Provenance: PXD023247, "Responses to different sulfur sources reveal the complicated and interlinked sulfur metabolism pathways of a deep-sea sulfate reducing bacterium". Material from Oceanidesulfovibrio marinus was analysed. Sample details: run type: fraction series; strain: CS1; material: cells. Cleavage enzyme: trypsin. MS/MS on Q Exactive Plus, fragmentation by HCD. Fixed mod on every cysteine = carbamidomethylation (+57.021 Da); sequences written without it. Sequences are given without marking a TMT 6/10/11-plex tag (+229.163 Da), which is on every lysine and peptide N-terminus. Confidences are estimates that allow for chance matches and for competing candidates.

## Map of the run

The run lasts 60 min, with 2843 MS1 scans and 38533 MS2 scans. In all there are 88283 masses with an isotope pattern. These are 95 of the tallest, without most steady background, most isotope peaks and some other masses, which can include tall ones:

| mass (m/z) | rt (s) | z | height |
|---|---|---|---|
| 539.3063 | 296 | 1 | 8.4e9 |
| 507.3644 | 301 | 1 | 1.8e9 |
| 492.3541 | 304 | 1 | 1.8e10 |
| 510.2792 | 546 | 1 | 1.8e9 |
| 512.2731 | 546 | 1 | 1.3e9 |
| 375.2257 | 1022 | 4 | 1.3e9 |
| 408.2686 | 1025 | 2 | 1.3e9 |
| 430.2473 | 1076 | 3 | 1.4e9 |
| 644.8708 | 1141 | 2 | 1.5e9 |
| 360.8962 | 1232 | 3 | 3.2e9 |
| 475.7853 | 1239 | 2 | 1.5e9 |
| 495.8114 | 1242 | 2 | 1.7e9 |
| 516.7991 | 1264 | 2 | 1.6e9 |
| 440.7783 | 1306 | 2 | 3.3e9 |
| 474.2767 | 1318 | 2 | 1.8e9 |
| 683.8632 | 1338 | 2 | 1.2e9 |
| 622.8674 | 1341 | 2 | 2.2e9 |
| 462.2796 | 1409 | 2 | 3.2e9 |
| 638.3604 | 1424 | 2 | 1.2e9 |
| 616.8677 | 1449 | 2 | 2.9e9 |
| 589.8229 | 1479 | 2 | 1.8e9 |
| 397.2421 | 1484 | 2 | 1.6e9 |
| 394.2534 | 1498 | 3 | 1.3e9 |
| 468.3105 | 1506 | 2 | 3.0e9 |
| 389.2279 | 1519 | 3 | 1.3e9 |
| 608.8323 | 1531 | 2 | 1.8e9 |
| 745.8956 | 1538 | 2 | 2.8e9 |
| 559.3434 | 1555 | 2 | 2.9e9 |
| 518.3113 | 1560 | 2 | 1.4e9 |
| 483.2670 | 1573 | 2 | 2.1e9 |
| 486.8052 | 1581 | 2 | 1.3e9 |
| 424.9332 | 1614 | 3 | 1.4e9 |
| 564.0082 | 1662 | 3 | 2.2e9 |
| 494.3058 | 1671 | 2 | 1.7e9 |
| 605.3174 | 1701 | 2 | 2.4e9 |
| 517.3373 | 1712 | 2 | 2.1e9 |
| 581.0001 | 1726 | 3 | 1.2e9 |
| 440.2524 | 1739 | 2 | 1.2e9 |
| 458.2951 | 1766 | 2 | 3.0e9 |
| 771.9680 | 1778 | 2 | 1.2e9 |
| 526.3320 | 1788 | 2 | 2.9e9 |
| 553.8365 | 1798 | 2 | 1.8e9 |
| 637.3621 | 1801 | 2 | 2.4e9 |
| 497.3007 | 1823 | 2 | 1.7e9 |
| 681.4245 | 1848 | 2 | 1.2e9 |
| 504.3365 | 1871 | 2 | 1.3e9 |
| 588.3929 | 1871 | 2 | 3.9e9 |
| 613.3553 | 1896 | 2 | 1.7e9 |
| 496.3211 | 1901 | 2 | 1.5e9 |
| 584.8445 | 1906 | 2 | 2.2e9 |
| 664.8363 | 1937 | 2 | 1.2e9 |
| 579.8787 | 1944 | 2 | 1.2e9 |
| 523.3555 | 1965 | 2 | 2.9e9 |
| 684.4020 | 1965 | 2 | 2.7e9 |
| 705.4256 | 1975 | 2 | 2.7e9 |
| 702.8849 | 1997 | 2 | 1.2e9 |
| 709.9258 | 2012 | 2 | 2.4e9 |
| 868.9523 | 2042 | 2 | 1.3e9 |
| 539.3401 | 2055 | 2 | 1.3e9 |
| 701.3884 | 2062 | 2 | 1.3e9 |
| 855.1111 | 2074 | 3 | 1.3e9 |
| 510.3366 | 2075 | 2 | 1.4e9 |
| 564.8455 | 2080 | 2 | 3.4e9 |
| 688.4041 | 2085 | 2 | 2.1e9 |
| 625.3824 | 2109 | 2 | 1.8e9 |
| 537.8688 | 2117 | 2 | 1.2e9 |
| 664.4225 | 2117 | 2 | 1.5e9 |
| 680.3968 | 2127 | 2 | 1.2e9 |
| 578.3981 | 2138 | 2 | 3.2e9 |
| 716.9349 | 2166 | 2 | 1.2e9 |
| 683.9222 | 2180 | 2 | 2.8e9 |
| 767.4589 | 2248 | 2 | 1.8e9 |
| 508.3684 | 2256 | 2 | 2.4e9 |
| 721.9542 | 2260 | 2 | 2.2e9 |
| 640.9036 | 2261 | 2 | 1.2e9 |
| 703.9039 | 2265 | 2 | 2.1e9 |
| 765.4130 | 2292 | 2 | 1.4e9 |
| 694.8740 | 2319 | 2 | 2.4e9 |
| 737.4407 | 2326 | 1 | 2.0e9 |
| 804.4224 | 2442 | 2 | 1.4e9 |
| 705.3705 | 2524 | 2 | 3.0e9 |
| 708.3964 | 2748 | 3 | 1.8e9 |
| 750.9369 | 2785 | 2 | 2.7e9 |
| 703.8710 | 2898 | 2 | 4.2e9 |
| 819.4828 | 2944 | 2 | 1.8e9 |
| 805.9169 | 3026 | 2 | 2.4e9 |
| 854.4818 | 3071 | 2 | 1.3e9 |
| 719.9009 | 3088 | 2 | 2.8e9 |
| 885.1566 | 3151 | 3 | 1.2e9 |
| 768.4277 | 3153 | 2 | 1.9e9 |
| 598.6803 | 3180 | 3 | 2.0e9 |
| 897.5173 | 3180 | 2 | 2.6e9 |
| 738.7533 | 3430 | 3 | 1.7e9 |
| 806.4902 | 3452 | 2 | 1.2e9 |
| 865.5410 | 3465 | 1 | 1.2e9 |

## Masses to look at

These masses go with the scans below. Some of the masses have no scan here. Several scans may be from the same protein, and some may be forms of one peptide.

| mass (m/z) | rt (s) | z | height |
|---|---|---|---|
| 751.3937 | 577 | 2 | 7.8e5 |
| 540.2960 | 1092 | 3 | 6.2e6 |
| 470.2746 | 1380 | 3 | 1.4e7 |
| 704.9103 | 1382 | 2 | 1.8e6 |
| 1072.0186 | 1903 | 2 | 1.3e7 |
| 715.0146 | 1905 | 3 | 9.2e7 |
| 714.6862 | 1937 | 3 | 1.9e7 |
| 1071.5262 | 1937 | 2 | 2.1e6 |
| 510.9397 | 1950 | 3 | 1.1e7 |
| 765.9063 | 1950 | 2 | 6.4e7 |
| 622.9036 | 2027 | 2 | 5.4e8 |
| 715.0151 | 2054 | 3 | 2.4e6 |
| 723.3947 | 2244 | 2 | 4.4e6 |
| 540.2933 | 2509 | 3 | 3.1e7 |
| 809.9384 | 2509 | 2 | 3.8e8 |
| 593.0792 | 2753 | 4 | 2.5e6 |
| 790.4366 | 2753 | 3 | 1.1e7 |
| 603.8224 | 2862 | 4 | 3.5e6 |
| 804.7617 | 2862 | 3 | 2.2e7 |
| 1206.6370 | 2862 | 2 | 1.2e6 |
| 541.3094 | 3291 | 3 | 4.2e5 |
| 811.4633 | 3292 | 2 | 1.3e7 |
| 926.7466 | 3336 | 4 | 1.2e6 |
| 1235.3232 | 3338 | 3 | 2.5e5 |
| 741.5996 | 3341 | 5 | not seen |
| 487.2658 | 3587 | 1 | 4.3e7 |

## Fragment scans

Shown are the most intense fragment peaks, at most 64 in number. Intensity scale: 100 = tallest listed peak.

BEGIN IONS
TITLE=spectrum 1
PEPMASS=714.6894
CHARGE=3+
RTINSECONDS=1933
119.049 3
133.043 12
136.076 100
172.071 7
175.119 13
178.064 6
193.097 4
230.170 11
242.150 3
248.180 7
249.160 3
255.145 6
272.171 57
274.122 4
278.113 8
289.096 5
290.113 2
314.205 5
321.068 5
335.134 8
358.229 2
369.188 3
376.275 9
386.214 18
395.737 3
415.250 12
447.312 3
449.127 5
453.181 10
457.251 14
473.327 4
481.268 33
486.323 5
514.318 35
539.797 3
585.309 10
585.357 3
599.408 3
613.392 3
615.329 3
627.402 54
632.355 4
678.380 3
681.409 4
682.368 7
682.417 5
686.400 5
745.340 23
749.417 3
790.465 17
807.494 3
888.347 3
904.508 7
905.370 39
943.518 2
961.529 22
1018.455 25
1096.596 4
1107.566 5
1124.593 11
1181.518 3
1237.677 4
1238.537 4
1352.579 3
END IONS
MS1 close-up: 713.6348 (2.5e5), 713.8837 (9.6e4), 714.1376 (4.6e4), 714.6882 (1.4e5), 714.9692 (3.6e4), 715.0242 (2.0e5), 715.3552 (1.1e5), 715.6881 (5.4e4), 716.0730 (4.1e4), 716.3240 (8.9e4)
Peak labels: y1 = 175.119, y2 = 272.171, y3 = 386.214, y4 = 457.251, y5 = 585.309, y6 = 745.340, y7 = 905.370, y8 = 1018.455, y9 = 1181.518, y10 = 1238.537, y11 = 1352.579, b2 = 415.250, b3 = 514.318, b4 = 627.402, b5 = 790.465, b6 = 904.508, b7 = 961.529, b8 = 1124.593, b9 = 1237.677, y2-NH3 = 255.145, y3-NH3 = 369.188, y7-NH3 = 888.347, b7-H2O = 943.518, b8-NH3 = 1107.566, a3 = 486.323, a4 = 599.408, a8 = 1096.596, int(NG) = 172.071, int(LC) = 274.122, int(YN) = 278.113, int(CQ) = 289.096, int(CC) = 321.068, int(YNG) = 335.134, int(CCQ) = 449.127, imm. C(cam) = 133.043, imm. Y = 136.076, cleaved tag = 230.170
Top hit: GQVLYNGYLCCQANPR (near certain, 99%)
From: ABC transporter ATP-binding protein (DQK91_11760, A0A6P1ZJG6)

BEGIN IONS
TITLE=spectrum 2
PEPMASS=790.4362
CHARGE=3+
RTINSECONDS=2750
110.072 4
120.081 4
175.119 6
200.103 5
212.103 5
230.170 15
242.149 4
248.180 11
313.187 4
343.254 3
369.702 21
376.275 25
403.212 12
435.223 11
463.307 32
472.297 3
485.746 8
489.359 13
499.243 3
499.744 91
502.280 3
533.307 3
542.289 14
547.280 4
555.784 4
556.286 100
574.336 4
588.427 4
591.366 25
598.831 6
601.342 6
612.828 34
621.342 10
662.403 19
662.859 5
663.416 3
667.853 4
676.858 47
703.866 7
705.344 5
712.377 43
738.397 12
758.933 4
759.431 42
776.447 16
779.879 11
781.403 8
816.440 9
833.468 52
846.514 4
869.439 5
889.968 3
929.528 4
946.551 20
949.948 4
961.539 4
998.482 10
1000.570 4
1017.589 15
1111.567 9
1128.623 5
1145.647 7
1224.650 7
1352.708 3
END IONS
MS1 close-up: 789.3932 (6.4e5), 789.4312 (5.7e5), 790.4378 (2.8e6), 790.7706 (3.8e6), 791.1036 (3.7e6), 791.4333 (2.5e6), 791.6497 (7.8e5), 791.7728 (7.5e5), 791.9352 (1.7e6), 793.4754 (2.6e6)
Peak labels: y1 = 376.275, y2 = 463.307, y3 = 591.366, y4 = 662.403, y5 = 776.447, y6 = 833.468, y7 = 946.551, y8 = 1017.589, y9 = 1145.647, b1 = 343.254, b2 = 472.297, b3 = 601.342, b4 = 738.397, b4++ = 369.702, b5 = 869.439, b5++ = 435.223, b6 = 998.482, b6++ = 499.744, b7 = 1111.567, b7++ = 556.286, b8 = 1224.650, b8++ = 612.828, b9 = 1352.708, b9++ = 676.858, b10++ = 712.377, b14++ = 889.968, y3-NH3 = 574.336, y7-NH3 = 929.528, y8-NH3 = 1000.570, y9-NH3 = 1128.623, b7-H2O++ = 547.280, b9-H2O++ = 667.853, b10-NH3++ = 703.866, int(QA) = 200.103, int(LQ) = 242.149, int(LQA) = 313.187, imm. H = 110.072, cleaved tag = 230.170
Top hit: LEEHMELLQALGNAQSK (near certain, 99%)
From: L-glutamate gamma-semialdehyde dehydrogenase (pruA, A0ABX6NJI7)

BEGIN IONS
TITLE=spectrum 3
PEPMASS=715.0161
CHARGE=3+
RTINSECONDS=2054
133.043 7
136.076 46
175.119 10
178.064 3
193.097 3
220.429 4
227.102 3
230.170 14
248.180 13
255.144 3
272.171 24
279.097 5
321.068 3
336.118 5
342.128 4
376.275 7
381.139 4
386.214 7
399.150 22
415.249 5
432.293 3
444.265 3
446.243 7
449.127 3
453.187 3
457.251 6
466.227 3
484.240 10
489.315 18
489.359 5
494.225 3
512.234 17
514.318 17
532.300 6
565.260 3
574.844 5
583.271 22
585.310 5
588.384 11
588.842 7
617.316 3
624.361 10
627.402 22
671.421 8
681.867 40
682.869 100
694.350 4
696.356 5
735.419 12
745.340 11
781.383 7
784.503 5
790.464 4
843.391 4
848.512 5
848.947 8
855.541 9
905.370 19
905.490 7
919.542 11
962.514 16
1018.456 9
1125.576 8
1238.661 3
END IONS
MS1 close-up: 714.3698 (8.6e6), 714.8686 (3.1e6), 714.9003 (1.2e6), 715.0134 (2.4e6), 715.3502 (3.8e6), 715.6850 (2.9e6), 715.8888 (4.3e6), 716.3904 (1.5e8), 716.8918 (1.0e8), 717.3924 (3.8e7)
Against scan 1, this peptide measures about 0.98 Da heavier. Shared peaks include that scan's y1, y2, y3, y4, y5, y6, y7 and y8. Moved by the same mass: that scan's b6 to 905.490, b7 to 962.514, b8 to 1125.576, b9 to 1238.661.
Peak labels: y1 = 175.119, y2 = 272.171, y3 = 386.214, y4 = 457.251, y5 = 585.310, y6 = 745.340, y7 = 905.370, y7++ = 453.187, y8 = 1018.456, b2 = 415.249, b3 = 514.318, b4 = 627.402, b5 = 790.464, b6 = 905.490, b7 = 962.514, b8 = 1125.576, b9 = 1238.661, y2-NH3 = 255.144, int(YN(+0.98)G) = 336.118, int(CCQ) = 449.127, imm. C(cam) = 133.043, imm. Y = 136.076, cleaved tag = 230.170
Top hit: GQVLYN(+0.98)GYLCCQANPR (near certain, 99%)
From: ABC transporter ATP-binding protein (DQK91_11760, A0A6P1ZJG6)

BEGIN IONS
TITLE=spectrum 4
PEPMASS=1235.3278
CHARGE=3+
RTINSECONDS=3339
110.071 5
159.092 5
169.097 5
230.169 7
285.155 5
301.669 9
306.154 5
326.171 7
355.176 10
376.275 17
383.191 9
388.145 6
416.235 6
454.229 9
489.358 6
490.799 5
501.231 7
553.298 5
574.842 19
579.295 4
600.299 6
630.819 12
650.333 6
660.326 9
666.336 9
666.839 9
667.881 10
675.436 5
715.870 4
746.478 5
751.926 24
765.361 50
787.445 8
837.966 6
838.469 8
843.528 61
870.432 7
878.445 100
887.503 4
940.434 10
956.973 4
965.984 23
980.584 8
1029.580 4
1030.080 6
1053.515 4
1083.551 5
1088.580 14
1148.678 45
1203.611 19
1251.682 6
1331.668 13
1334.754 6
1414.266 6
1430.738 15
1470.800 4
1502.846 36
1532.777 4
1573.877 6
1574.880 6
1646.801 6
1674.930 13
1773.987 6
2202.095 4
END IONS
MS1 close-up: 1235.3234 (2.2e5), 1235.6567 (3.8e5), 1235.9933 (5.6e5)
Peak labels: y1 = 376.275, y2 = 489.358, y3 = 675.436, y4 = 746.478, y5 = 843.528, y6 = 980.584, y6++ = 490.799, y8 = 1148.678, y8++ = 574.842, y9 = 1334.754, y9++ = 667.881, y11 = 1502.846, y11++ = 751.926, y12 = 1573.877, y12++ = 787.445, y13 = 1674.930, y13++ = 837.966, y14 = 1773.987, y14++ = 887.503, y17++ = 1029.580, b2 = 416.235, b3 = 579.295, b4 = 650.333, b5 = 765.361, b6 = 878.445, b8 = 1088.580, b9 = 1203.611, b11 = 1331.668, b12 = 1430.738, b14 = 1646.801, b20 = 2202.095, int(AP) = 169.097, int(GNL) = 285.155, int(PAH) = 306.154, int(DIP) = 326.171, int(PAW) = 355.176, int(PIDG) = 383.191, int(TDGN) = 388.145, int(PIDGA) = 454.229, int(PIDGAV) = 553.298, int(PAWPAH) = 660.326, imm. H = 110.071, imm. W = 159.092, cleaved tag = 230.169, y13++ isotope = 838.469, y17++ isotope = 1030.080, y12 isotope = 1574.880
Top hit: GEYADIPIDGAVTDGNLVTAPAWPAHPAWLK (near certain, 99%)
From: DJ-1/PfpI family protein (E8L03_12615, A0ABX6NGM7)

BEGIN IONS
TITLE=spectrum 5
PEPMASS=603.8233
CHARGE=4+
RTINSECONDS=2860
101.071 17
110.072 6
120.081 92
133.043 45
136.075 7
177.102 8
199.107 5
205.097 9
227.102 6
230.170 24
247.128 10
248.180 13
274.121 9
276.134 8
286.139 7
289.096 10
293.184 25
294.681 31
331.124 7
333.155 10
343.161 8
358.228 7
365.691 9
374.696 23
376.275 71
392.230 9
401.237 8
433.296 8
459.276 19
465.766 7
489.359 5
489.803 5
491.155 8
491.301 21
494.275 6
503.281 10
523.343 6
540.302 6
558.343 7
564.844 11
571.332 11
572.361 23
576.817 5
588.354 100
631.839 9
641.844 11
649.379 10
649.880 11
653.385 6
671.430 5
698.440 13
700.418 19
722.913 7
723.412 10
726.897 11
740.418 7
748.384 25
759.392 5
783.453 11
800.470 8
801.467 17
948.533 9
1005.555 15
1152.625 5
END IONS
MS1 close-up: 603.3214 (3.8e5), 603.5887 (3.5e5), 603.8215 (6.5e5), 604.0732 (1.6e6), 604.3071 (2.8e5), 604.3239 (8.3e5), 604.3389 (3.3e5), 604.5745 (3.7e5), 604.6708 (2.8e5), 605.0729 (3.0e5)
Peak labels: y1 = 376.275, y2 = 491.301, y3 = 588.354, y3++ = 294.681, y4 = 748.384, y4++ = 374.696, b1 = 358.228, b2 = 459.276, b3 = 572.361, b4 = 700.418, b5 = 801.467, b6 = 948.533, b7 = 1005.555, b8 = 1152.625, y3-NH3 = 571.332, y4-H2O++ = 365.691, b5-H2O = 783.453, int(FG-CO) = 177.102, int(FG) = 205.097, int(FQ) = 276.134, int(VDA) = 286.139, int(GFQ) = 333.155, int(QVD) = 343.161, imm. Q = 101.071, imm. F = 120.081, imm. C(cam) = 133.043, cleaved tag = 230.170
Top hit: QTLQTFGFQVDAVCPDK (near certain, 99%)
From: DJ-1/PfpI family protein (E8L03_12615, A0ABX6NGM7)

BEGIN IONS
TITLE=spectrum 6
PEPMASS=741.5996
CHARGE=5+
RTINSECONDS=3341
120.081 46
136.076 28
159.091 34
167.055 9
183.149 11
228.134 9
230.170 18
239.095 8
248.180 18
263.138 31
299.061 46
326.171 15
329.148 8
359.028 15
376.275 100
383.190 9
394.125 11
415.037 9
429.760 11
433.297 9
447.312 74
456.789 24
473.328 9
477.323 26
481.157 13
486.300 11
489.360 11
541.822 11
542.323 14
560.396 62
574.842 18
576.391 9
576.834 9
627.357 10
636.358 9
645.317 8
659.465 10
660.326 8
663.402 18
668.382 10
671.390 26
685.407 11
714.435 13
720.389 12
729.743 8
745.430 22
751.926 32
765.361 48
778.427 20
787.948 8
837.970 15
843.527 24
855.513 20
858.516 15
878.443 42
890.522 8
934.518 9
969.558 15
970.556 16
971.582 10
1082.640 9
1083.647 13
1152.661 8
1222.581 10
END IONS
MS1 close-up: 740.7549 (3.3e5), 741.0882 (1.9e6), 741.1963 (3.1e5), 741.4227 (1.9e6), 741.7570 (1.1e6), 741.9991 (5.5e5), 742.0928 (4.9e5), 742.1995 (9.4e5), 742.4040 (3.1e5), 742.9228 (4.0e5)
The same neutral mass as scan 4, in a different charge state and at about the same time. Recurring here: that scan's b5, b6, y1, y2, y5, y8++, y11++ and y13++.
Peak labels: y1 = 376.275, y2 = 489.360, y5 = 843.527, y8++ = 574.842, y11++ = 751.926, y13++ = 837.970, b5 = 765.361, b6 = 878.443, int(GAV) = 228.134, int(DIP) = 326.171, int(PIDG) = 383.190, int(PAWPAH) = 660.326, imm. Y = 136.076, imm. W = 159.091, cleaved tag = 230.170
Top hit: GEYADIPIDGAVTDGNLVTAPAWPAHPAWLK (very likely, 90%)
From: DJ-1/PfpI family protein (E8L03_12615, A0ABX6NGM7)
Likely co-fragmented peptide: LNDLGINLSYDDVLAK (3+, m/z 741.09): y2 = 447.312, y3 = 560.396, y4 = 659.465, b4 = 685.407, b6 = 855.513, b7 = 969.558, b8 = 1082.640

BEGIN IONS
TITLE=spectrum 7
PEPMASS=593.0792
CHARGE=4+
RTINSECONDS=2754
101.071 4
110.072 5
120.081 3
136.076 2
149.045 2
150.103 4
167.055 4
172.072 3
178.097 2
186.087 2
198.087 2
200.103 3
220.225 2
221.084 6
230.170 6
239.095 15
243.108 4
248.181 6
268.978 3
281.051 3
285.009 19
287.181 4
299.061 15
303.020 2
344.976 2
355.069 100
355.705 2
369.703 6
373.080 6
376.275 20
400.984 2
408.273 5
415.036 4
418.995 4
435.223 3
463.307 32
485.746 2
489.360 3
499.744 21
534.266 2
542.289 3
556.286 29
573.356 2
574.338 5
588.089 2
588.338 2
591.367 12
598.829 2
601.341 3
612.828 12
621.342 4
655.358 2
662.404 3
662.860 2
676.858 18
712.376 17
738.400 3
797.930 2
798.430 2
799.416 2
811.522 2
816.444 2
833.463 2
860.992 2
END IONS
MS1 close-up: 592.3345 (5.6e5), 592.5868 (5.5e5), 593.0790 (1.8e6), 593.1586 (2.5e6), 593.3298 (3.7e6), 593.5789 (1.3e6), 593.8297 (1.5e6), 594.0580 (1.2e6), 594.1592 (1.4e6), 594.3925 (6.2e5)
Same neutral mass as scan 2, in a different charge state and at about the same time. Recurring here: that scan's b8++, b9++, b10++, y1, y2, y3, y4 and y6.
Peak labels: y1 = 376.275, y2 = 463.307, y3 = 591.367, y4 = 662.404, y6 = 833.463, b3 = 601.341, b4 = 738.400, b4++ = 369.703, b5++ = 435.223, b6++ = 499.744, b7++ = 556.286, b8++ = 612.828, b9++ = 676.858, b10++ = 712.376, y3-H2O = 573.356, y3-NH3 = 574.338, y3-H2O++ = 287.181, int(GN) = 172.072, int(NA) = 186.087, int(QA) = 200.103, int(GNA) = 243.108, imm. Q = 101.071, imm. H = 110.072, cleaved tag = 230.170
Top hit: LEEHMELLQALGNAQSK (near certain, 99%)
From: L-glutamate gamma-semialdehyde dehydrogenase (pruA, A0ABX6NJI7)

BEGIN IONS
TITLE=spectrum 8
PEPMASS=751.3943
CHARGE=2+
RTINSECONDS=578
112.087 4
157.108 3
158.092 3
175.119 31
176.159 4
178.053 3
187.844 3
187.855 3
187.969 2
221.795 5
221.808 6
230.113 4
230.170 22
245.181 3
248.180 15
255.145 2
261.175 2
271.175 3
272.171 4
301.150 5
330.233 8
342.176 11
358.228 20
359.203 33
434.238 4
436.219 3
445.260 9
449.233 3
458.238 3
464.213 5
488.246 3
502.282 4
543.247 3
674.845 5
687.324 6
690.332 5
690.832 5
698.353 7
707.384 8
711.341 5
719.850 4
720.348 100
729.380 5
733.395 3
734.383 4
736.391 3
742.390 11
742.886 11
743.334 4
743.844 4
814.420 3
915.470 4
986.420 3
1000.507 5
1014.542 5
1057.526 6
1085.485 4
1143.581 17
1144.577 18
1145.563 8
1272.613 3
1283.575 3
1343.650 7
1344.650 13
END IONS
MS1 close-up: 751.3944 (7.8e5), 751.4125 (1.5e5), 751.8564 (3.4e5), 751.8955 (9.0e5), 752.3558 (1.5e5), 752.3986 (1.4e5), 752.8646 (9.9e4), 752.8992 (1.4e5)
Peak labels: y1 = 175.119, y3 = 359.203, y4 = 488.246, y9 = 1000.507, y10 = 1057.526, b1 = 358.228, b2 = 445.260, b3 = 502.282, b6 = 814.420, b7 = 915.470, b8 = 1014.542, b9 = 1143.581, y1-H2O = 157.108, y1-NH3 = 158.092, y3-NH3 = 342.176, a1 = 330.233, prec-H2O++ = 742.390, prec-NH3++ = 742.886, imm. R-NH3 = 112.087, cleaved tag = 230.170, b9 isotope = 1144.577
Top hit: QSGPSQTVEPSR (near certain, 99%)
From: AAA family ATPase (E8L03_03030, A0ABX6NDT9)

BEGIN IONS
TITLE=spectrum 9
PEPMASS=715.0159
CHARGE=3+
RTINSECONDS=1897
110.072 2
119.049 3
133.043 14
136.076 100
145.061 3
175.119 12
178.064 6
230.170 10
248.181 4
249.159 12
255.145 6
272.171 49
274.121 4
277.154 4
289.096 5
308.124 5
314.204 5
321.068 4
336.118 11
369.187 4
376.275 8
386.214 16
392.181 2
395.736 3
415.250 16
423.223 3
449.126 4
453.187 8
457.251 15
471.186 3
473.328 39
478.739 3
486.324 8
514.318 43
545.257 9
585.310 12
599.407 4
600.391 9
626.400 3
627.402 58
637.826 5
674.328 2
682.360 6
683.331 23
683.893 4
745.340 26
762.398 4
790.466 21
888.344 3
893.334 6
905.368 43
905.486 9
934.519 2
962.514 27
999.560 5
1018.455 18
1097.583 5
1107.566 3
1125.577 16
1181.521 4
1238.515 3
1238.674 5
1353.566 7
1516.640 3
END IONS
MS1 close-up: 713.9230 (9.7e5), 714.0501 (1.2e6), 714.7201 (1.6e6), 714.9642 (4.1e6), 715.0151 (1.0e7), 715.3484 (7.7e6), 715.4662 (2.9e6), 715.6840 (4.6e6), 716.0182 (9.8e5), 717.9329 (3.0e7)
Same precursor as scan 3, but 3 min earlier. Recurring here: scan 3's y2, y3, y4, y5, y6, y7, y7++ and y8.
Peak labels: y1 = 175.119, y2 = 272.171, y3 = 386.214, y4 = 457.251, y5 = 585.310, y6 = 745.340, y7 = 905.368, y7++ = 453.187, y8 = 1018.455, y9 = 1181.521, y11 = 1353.566, y12 = 1516.640, b2 = 415.250, b3 = 514.318, b4 = 627.402, b5 = 790.466, b6 = 905.486, b7 = 962.514, b8 = 1125.577, y2-NH3 = 255.145, y3-NH3 = 369.187, y7-NH3 = 888.344, b8-H2O = 1107.566, a3 = 486.324, a4 = 599.407, a7 = 934.519, a8 = 1097.583, int(LY-CO) = 249.159, int(LC) = 274.121, int(LY) = 277.154, int(CQ) = 289.096, int(CC) = 321.068, int(YN(+0.98)G) = 336.118, int(LYN(+0.98)) = 392.181, int(CCQ) = 449.126, imm. C(cam) = 133.043, imm. Y = 136.076, cleaved tag = 230.170
Top hit: GQVLYN(+0.98)GYLCCQANPR (near certain, 99%)
From: ABC transporter ATP-binding protein (DQK91_11760, A0A6P1ZJG6)

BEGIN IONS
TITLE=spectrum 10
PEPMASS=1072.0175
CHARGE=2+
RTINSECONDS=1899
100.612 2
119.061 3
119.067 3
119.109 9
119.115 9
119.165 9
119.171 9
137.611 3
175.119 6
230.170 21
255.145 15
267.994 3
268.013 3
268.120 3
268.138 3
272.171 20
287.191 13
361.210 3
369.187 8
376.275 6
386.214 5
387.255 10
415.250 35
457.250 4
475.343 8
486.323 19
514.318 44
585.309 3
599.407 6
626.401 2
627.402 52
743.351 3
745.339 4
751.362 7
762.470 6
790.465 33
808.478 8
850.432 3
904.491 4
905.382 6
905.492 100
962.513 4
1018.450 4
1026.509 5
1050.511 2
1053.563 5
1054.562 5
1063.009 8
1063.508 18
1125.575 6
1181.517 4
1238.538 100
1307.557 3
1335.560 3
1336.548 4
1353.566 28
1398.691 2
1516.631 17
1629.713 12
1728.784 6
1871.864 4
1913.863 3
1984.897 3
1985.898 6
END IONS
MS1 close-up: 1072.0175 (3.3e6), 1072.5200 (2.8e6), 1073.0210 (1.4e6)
Same neutral mass as scan 9, at another charge and at about the same time. Shared peaks include that scan's y3, y4, y5, y6, y8, y9, y11 and y12.
Peak labels: y1 = 175.119, y2 = 272.171, y3 = 386.214, y4 = 457.250, y5 = 585.309, y6 = 745.339, y8 = 1018.450, y9 = 1181.517, y10 = 1238.538, y11 = 1353.566, y12 = 1516.631, y13 = 1629.713, y14 = 1728.784, b1 = 287.191, b2 = 415.250, b3 = 514.318, b4 = 627.402, b5 = 790.465, b6 = 905.492, b7 = 962.513, b8 = 1125.575, b10 = 1398.691, b14 = 1871.864, y2-NH3 = 255.145, y3-NH3 = 369.187, y11-NH3 = 1336.548, a2 = 387.255, a3 = 486.323, a4 = 599.407, a5 = 762.470, prec-H2O++ = 1063.009, prec-NH3++ = 1063.508, cleaved tag = 230.170
Top hit: GQVLYN(+0.98)GYLCCQANPR (near certain, 99%)
From: ABC transporter ATP-binding protein (DQK91_11760, A0A6P1ZJG6)

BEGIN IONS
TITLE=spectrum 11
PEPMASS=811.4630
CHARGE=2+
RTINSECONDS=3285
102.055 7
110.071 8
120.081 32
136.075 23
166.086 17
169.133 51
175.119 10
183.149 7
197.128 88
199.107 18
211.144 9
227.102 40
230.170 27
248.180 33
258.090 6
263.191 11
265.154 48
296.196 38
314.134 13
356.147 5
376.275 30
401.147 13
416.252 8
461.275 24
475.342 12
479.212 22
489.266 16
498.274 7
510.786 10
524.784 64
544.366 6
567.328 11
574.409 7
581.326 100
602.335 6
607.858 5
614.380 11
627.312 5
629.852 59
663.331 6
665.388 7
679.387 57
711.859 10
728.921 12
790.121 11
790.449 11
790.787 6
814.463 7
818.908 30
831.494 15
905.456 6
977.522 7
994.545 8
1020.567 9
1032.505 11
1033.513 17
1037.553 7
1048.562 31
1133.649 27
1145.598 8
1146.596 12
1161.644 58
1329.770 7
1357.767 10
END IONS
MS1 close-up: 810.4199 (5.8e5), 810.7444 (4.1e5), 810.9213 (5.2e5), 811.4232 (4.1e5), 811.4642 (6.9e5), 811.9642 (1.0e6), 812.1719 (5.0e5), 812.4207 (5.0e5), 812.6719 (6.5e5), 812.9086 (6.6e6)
Peak labels: y1 = 166.086, y2 = 265.154, y4 = 461.275, b3 = 614.380, b5 = 814.463, b6 = 977.522, b6++ = 489.266, b7 = 1048.562, b7++ = 524.784, b8 = 1161.644, b8++ = 581.326, b9++ = 629.852, b10 = 1357.767, b10++ = 679.387, b11++ = 728.921, a7 = 1020.567, a8 = 1133.649, a10 = 1329.770, int(PV-CO) = 169.133, int(LP-CO) = 183.149, int(PV) = 197.128, int(LP) = 211.144, int(PVV) = 296.196, imm. E = 102.055, imm. F = 120.081, imm. Y = 136.075, cleaved tag = 230.170
Top hit: RLDAEYALPVVF (near certain, 99%)
From: UDP-N-acetylglucosamine 2-epimerase (Non-hydrolyzing) (DQK91_07675, A0A6P1ZL35)

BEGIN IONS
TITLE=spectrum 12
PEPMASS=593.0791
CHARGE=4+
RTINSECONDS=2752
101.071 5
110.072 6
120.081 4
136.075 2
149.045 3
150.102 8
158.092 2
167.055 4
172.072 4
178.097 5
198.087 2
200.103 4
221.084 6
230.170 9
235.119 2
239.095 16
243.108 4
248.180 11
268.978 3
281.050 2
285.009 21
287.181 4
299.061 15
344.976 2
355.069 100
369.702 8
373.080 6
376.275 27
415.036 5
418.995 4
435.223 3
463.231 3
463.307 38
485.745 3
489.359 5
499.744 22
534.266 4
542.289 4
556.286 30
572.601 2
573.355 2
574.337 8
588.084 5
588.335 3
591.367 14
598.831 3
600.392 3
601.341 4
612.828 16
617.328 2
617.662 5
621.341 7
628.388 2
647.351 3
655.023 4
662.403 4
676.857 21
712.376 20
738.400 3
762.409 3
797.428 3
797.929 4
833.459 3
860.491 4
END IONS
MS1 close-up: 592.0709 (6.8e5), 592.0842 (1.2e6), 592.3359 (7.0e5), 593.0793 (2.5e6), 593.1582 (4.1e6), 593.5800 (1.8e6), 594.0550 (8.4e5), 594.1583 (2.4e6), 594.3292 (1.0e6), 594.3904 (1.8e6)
Same precursor as scan 7 and at about the same time. Recurring here: that scan's b8++, b9++, b10++, y1, y2, y3, y4 and y6.
Peak labels: y1 = 376.275, y2 = 463.307, y3 = 591.367, y4 = 662.403, y6 = 833.459, b3 = 601.341, b4 = 738.400, b4++ = 369.702, b5++ = 435.223, b6++ = 499.744, b7++ = 556.286, b8++ = 612.828, b9++ = 676.857, b10++ = 712.376, b12++ = 797.428, y3-H2O = 573.355, y3-NH3 = 574.337, y3-H2O++ = 287.181, int(GN) = 172.072, int(QA) = 200.103, int(GNA) = 243.108, imm. Q = 101.071, imm. H = 110.072, cleaved tag = 230.170, b12++ isotope = 797.929
Top hit: LEEHMELLQALGNAQSK (near certain, 99%)
From: L-glutamate gamma-semialdehyde dehydrogenase (pruA, A0ABX6NJI7)

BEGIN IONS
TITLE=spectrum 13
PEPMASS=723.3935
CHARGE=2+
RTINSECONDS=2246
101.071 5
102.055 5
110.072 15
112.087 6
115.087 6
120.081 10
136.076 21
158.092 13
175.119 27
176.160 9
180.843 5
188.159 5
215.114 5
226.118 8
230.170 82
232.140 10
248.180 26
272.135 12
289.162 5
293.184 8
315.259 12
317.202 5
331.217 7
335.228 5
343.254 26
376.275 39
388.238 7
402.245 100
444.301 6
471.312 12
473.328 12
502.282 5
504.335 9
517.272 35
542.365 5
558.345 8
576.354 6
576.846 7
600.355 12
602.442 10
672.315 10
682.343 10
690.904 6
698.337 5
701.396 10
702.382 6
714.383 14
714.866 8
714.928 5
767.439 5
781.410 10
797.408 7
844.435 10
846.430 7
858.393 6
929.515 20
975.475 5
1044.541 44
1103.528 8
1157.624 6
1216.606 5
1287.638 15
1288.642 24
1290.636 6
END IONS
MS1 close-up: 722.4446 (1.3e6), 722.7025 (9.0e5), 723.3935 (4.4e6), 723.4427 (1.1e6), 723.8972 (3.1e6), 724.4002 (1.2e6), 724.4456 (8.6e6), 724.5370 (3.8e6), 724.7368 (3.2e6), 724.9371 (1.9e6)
Peak labels: y1 = 175.119, y2 = 232.140, y3 = 289.162, y4 = 402.245, y5 = 517.272, y8 = 846.430, y9 = 975.475, y10 = 1103.528, b1 = 343.254, b2 = 471.312, b3 = 600.355, b4 = 701.396, b6 = 929.515, b7 = 1044.541, b8 = 1157.624, y1-NH3 = 158.092, y2-NH3 = 215.114, y3-NH3 = 272.135, a1 = 315.259, prec-H2O++ = 714.383, imm. Q = 101.071, imm. E = 102.055, imm. R-NH3 = 112.087, cleaved tag = 230.170
Top hit: LQETLDDLGGR (near certain, 99%)
From: AAA family ATPase (E8L03_03030, A0ABX6NDT9)

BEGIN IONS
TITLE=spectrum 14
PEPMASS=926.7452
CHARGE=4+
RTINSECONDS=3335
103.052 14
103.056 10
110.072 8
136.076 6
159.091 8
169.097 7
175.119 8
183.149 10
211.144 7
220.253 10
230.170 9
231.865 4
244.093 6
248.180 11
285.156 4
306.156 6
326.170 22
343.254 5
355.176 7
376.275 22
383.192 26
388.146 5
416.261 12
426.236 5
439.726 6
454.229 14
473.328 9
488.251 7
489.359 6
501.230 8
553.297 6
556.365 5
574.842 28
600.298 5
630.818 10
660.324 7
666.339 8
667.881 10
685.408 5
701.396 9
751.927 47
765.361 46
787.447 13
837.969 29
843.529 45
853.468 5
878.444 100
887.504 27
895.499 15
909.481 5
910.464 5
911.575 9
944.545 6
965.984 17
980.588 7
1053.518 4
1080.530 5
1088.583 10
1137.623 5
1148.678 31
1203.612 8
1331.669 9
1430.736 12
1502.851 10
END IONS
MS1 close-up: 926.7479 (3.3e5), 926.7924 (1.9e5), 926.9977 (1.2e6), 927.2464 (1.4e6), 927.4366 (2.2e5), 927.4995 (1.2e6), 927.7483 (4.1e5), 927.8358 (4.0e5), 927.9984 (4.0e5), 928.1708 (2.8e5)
The same neutral mass as scan 4, at another charge and at about the same time. The peaks in common include scan 4's y8, y8++, y9++, y11, y11++, y12++, y13++ and y14++.
Peak labels: y1 = 376.275, y2 = 489.359, y5 = 843.529, y6 = 980.588, y8 = 1148.678, y8++ = 574.842, y9++ = 667.881, y11 = 1502.851, y11++ = 751.927, y12++ = 787.447, y13++ = 837.969, y14++ = 887.504, y19++ = 1137.623, b5 = 765.361, b6 = 878.444, b8 = 1088.583, b9 = 1203.612, b11 = 1331.669, b12 = 1430.736, int(AP) = 169.097, int(IP-CO) = 183.149, int(IP) = 211.144, int(DGA) = 244.093, int(GNL) = 285.156, int(PAH) = 306.156, int(DIP) = 326.170, int(PAW) = 355.176, int(PIDG) = 383.192, int(TDGN) = 388.146, int(PIDGA) = 454.229, int(PIDGAV) = 553.297, int(PAWPAH) = 660.324, imm. H = 110.072, imm. Y = 136.076, imm. W = 159.091, cleaved tag = 230.170
Top hit: GEYADIPIDGAVTDGNLVTAPAWPAHPAWLK (near certain, 99%)
From: DJ-1/PfpI family protein (E8L03_12615, A0ABX6NGM7)

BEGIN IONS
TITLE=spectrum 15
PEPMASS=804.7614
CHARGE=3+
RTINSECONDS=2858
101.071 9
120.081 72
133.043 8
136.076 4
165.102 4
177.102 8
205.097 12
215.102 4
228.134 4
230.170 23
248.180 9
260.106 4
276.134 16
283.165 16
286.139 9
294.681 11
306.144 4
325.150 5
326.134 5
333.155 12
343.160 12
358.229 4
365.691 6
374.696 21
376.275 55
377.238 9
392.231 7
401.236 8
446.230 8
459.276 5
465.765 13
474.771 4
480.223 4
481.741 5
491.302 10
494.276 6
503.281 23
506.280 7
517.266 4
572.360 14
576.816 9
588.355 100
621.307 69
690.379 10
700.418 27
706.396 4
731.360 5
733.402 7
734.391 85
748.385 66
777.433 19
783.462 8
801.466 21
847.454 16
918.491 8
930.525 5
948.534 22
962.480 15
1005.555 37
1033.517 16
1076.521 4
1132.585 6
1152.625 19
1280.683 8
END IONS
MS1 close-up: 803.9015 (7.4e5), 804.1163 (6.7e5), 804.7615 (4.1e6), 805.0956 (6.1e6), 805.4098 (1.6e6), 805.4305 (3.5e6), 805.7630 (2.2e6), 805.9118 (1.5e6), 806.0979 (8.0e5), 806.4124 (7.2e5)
The same neutral mass as scan 5, at another charge and at about the same time. Shared peaks include scan 5's b7, b8, y1, y2, y3, y3++, y4 and y4++.
Peak labels: y1 = 376.275, y2 = 491.302, y3 = 588.355, y3++ = 294.681, y4 = 748.385, y4++ = 374.696, y5 = 847.454, y6 = 918.491, y7 = 1033.517, y7++ = 517.266, y8 = 1132.585, b1 = 358.229, b2 = 459.276, b3 = 572.360, b4 = 700.418, b5 = 801.466, b6 = 948.534, b7 = 1005.555, b8 = 1152.625, b9 = 1280.683, y4-NH3 = 731.360, y4-H2O++ = 365.691, b5-H2O = 783.462, b6-H2O = 930.525, int(FG-CO) = 177.102, int(FG) = 205.097, int(VD) = 215.102, int(QV) = 228.134, int(VC) = 260.106, int(FQ) = 276.134, int(VDA) = 286.139, int(TFG) = 306.144, int(GFQ) = 333.155, int(QVD) = 343.160, int(FGFQ) = 480.223, imm. Q = 101.071, imm. F = 120.081, imm. C(cam) = 133.043, cleaved tag = 230.170
Top hit: QTLQTFGFQVDAVCPDK (near certain, 99%)
From: DJ-1/PfpI family protein (E8L03_12615, A0ABX6NGM7)

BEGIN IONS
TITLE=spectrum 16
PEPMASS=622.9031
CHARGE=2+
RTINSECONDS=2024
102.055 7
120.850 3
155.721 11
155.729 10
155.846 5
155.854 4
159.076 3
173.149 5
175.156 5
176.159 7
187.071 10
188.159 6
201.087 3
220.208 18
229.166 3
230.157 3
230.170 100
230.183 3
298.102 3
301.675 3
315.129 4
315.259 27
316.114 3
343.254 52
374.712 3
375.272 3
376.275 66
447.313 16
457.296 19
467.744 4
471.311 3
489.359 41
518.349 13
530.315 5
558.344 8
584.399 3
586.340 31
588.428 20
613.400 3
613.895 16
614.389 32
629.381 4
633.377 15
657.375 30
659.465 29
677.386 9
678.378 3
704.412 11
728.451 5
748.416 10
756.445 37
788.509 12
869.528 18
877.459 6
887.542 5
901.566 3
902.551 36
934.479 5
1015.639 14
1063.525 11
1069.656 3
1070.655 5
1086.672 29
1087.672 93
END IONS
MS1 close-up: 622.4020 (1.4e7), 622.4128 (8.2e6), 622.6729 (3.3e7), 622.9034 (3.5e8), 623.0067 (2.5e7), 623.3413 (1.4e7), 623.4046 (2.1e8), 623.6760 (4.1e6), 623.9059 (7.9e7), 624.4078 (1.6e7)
Peak labels: y1 = 376.275, y2 = 489.359, y3 = 588.428, y4 = 659.465, y5 = 788.509, y6 = 902.551, b1 = 343.254, b2 = 457.296, b3 = 586.340, b4 = 657.375, b5 = 756.445, b6 = 869.528, a1 = 315.259, a3 = 558.344, a4 = 629.381, a5 = 728.451, prec-H2O++ = 613.895, prec-NH3++ = 614.389, int(EA) = 201.087, int(NEA) = 315.129, imm. E = 102.055, cleaved tag = 230.170
Top hit: LNEAVLK (near certain, 99%)
From: DJ-1/PfpI family protein (E8L03_12615, A0ABX6NGM7)
Likely co-fragmented peptide: NVSFAEGEVADAAK (3+, m/z 622.67): y2 = 447.313, y3 = 518.349, b3 = 530.315, y4 = 633.377, b4 = 677.386, y5 = 704.412, b5 = 748.416, b6 = 877.459, b7 = 934.479, b8 = 1063.525

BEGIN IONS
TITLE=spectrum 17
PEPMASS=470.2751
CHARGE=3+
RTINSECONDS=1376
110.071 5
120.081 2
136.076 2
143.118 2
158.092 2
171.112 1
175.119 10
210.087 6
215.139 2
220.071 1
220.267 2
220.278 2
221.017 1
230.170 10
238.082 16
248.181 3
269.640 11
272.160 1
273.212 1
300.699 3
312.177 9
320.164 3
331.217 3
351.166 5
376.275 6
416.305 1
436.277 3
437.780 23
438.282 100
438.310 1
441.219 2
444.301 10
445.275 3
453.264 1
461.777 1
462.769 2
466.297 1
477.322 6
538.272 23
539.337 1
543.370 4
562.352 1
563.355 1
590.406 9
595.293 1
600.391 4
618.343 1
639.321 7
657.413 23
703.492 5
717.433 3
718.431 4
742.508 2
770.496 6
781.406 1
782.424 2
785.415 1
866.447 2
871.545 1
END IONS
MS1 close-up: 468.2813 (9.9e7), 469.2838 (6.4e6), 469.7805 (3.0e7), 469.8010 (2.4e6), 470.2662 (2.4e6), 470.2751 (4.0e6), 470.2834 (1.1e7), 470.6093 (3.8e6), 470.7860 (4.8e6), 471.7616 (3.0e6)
Peak labels: y1 = 175.119, y2 = 312.177, y3 = 441.219, y4 = 538.272, y4++ = 269.640, y5 = 639.321, y5++ = 320.164, y8 = 866.447, b1 = 331.217, b2 = 444.301, b3 = 543.370, b4 = 600.391, b5 = 657.413, b6 = 770.496, b7 = 871.545, y1-NH3 = 158.092, a2 = 416.305, int(GIT) = 272.160, imm. H = 110.071, cleaved tag = 230.170
Top hit: TIVGGITPEHR (near certain, 99%)
From: L-glutamate gamma-semialdehyde dehydrogenase (pruA, A0ABX6NJI7)

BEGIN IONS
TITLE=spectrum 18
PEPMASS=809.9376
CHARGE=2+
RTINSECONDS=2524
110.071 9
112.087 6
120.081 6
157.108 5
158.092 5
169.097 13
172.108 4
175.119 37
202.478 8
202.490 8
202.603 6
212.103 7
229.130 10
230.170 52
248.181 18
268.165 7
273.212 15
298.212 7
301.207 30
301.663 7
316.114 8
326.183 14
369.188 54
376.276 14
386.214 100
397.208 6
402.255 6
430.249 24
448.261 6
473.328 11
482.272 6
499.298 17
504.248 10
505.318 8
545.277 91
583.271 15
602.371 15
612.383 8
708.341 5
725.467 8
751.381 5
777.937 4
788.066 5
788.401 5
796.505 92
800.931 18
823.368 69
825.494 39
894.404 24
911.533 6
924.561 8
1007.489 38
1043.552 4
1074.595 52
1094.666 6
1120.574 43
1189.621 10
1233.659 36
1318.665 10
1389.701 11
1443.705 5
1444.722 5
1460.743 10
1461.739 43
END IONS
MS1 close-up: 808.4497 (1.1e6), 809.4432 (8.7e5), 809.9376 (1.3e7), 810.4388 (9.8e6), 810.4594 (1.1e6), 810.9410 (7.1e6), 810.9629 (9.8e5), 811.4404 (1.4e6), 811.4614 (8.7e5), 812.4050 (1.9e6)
Peak labels: y1 = 175.119, y4 = 386.214, y5 = 499.298, y6 = 612.383, y7 = 725.467, y8 = 796.505, y9 = 911.533, y10 = 1074.595, y11 = 1189.621, y12 = 1318.665, b1 = 301.207, b2 = 430.249, b3 = 545.277, b4 = 708.341, b5 = 823.368, b6 = 894.404, b7 = 1007.489, b8 = 1120.574, b9 = 1233.659, y1-H2O = 157.108, y1-NH3 = 158.092, y4-NH3 = 369.188, y5-NH3 = 482.272, a1 = 273.212, a2 = 402.255, prec-H2O++ = 800.931, int(PGG) = 212.103, int(IPG) = 268.165, int(ALL) = 298.212, imm. R-NH3 = 112.087, cleaved tag = 230.170
Top hit: AEDYDALLIPGGR (near certain, 99%)
From: DJ-1/PfpI family protein (E8L03_12615, A0ABX6NGM7)

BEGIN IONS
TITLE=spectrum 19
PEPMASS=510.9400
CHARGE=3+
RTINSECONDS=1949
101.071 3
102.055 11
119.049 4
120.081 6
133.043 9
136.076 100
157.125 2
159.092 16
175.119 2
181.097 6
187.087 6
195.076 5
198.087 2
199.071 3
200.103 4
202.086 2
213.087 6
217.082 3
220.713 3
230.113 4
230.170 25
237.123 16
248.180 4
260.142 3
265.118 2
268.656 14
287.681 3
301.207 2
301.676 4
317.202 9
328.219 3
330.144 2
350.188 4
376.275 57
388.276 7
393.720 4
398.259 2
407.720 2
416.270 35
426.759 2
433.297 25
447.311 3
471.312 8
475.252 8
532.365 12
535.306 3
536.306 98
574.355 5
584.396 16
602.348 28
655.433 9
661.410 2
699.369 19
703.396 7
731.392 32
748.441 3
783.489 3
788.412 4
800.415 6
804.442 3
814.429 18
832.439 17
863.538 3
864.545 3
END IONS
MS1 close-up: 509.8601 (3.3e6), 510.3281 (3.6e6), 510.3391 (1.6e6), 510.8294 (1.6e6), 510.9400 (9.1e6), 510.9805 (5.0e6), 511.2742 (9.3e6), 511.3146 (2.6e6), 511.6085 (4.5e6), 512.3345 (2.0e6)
Peak labels: y1 = 376.275, y2 = 536.306, y2++ = 268.656, y3 = 699.369, y3++ = 350.188, y4 = 800.415, b1 = 317.202, b2 = 416.270, b3 = 602.348, b4 = 731.392, b5 = 832.439, y2-NH3++ = 260.142, b2-H2O = 398.259, b5-H2O = 814.429, a2 = 388.276, a3 = 574.355, a4 = 703.396, a5 = 804.442, int(TY-CO) = 237.123, int(TY) = 265.118, imm. E = 102.055, imm. C(cam) = 133.043, imm. Y = 136.076, imm. W = 159.092, cleaved tag = 230.170
Top hit: SVWETYCK (near certain, 99%)
From: Uncharacterized protein (DQK91_06810, A0A6P1ZIS5)
Likely co-fragmented peptide: ALGIAQSEVGK (3+, m/z 510.98): y2 = 433.297, b3 = 471.312, y3 = 532.365, b4 = 584.396, b5 = 655.433, y4 = 661.410, y5 = 748.441, b6 = 783.489

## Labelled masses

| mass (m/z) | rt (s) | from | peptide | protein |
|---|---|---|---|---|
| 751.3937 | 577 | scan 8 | QSGPSQTVEPSR | AAA family ATPase (A0ABX6NDT9) |
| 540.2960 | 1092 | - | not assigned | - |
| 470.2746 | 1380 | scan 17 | TIVGGITPEHR | pruA |
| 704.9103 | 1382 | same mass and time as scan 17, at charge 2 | TIVGGITPEHR | pruA |
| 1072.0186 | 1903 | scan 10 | GQVLYN(+0.98)GYLCCQANPR | ABC transporter ATP-binding protein (A0A6P1ZJG6) |
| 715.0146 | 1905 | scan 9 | GQVLYN(+0.98)GYLCCQANPR | ABC transporter ATP-binding protein (A0A6P1ZJG6) |
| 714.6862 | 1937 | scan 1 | GQVLYNGYLCCQANPR | ABC transporter ATP-binding protein (A0A6P1ZJG6) |
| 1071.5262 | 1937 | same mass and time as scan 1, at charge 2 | GQVLYNGYLCCQANPR | ABC transporter ATP-binding protein (A0A6P1ZJG6) |
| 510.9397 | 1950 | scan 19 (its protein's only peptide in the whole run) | SVWETYCK | Uncharacterized protein (A0A6P1ZIS5) (rests on one peptide) |
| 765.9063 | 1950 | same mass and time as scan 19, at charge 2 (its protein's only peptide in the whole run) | SVWETYCK | Uncharacterized protein (A0A6P1ZIS5) (rests on one peptide) |
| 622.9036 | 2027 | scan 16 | LNEAVLK | DJ-1/PfpI family protein (A0ABX6NGM7) |
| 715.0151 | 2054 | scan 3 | GQVLYN(+0.98)GYLCCQANPR | ABC transporter ATP-binding protein (A0A6P1ZJG6) |
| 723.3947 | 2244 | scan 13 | LQETLDDLGGR | AAA family ATPase (A0ABX6NDT9) |
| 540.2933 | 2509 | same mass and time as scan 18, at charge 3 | AEDYDALLIPGGR | DJ-1/PfpI family protein (A0ABX6NGM7) |
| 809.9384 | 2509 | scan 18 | AEDYDALLIPGGR | DJ-1/PfpI family protein (A0ABX6NGM7) |
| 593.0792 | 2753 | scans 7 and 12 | LEEHMELLQALGNAQSK | pruA |
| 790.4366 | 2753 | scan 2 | LEEHMELLQALGNAQSK | pruA |
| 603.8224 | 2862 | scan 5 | QTLQTFGFQVDAVCPDK | DJ-1/PfpI family protein (A0ABX6NGM7) |
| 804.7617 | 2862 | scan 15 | QTLQTFGFQVDAVCPDK | DJ-1/PfpI family protein (A0ABX6NGM7) |
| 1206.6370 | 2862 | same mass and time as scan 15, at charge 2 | QTLQTFGFQVDAVCPDK | DJ-1/PfpI family protein (A0ABX6NGM7) |
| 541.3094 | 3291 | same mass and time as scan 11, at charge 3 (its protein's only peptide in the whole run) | RLDAEYALPVVF | UDP-N-acetylglucosamine 2-epimerase (Non-hydrolyzing) (A0A6P1ZL35) (rests on one peptide) |
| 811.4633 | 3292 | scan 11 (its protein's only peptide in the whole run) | RLDAEYALPVVF | UDP-N-acetylglucosamine 2-epimerase (Non-hydrolyzing) (A0A6P1ZL35) (rests on one peptide) |
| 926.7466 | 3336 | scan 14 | GEYADIPIDGAVTDGNLVTAPAWPAHPAWLK | DJ-1/PfpI family protein (A0ABX6NGM7) |
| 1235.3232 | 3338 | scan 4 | GEYADIPIDGAVTDGNLVTAPAWPAHPAWLK | DJ-1/PfpI family protein (A0ABX6NGM7) |
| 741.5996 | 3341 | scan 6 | GEYADIPIDGAVTDGNLVTAPAWPAHPAWLK | DJ-1/PfpI family protein (A0ABX6NGM7) |
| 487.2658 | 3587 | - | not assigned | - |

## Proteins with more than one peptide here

- Scans 2, 7, 12 and 17: 2 peptides of L-glutamate gamma-semialdehyde dehydrogenase (pruA, A0ABX6NJI7). These scans cover residues 162-178 and 873-883 of its 1002 residues.
- Scans 4, 5, 6, 14, 15, 16 and 18: 4 peptides of DJ-1/PfpI family protein (E8L03_12615, A0ABX6NGM7). These scans cover residues 23-39, 77-89, 96-102 and 150-180 of its 189 residues.
- Scans 8 and 13: 2 peptides of AAA family ATPase (E8L03_03030, A0ABX6NDT9). These scans cover residues 280-291 and 328-338 of its 377 residues.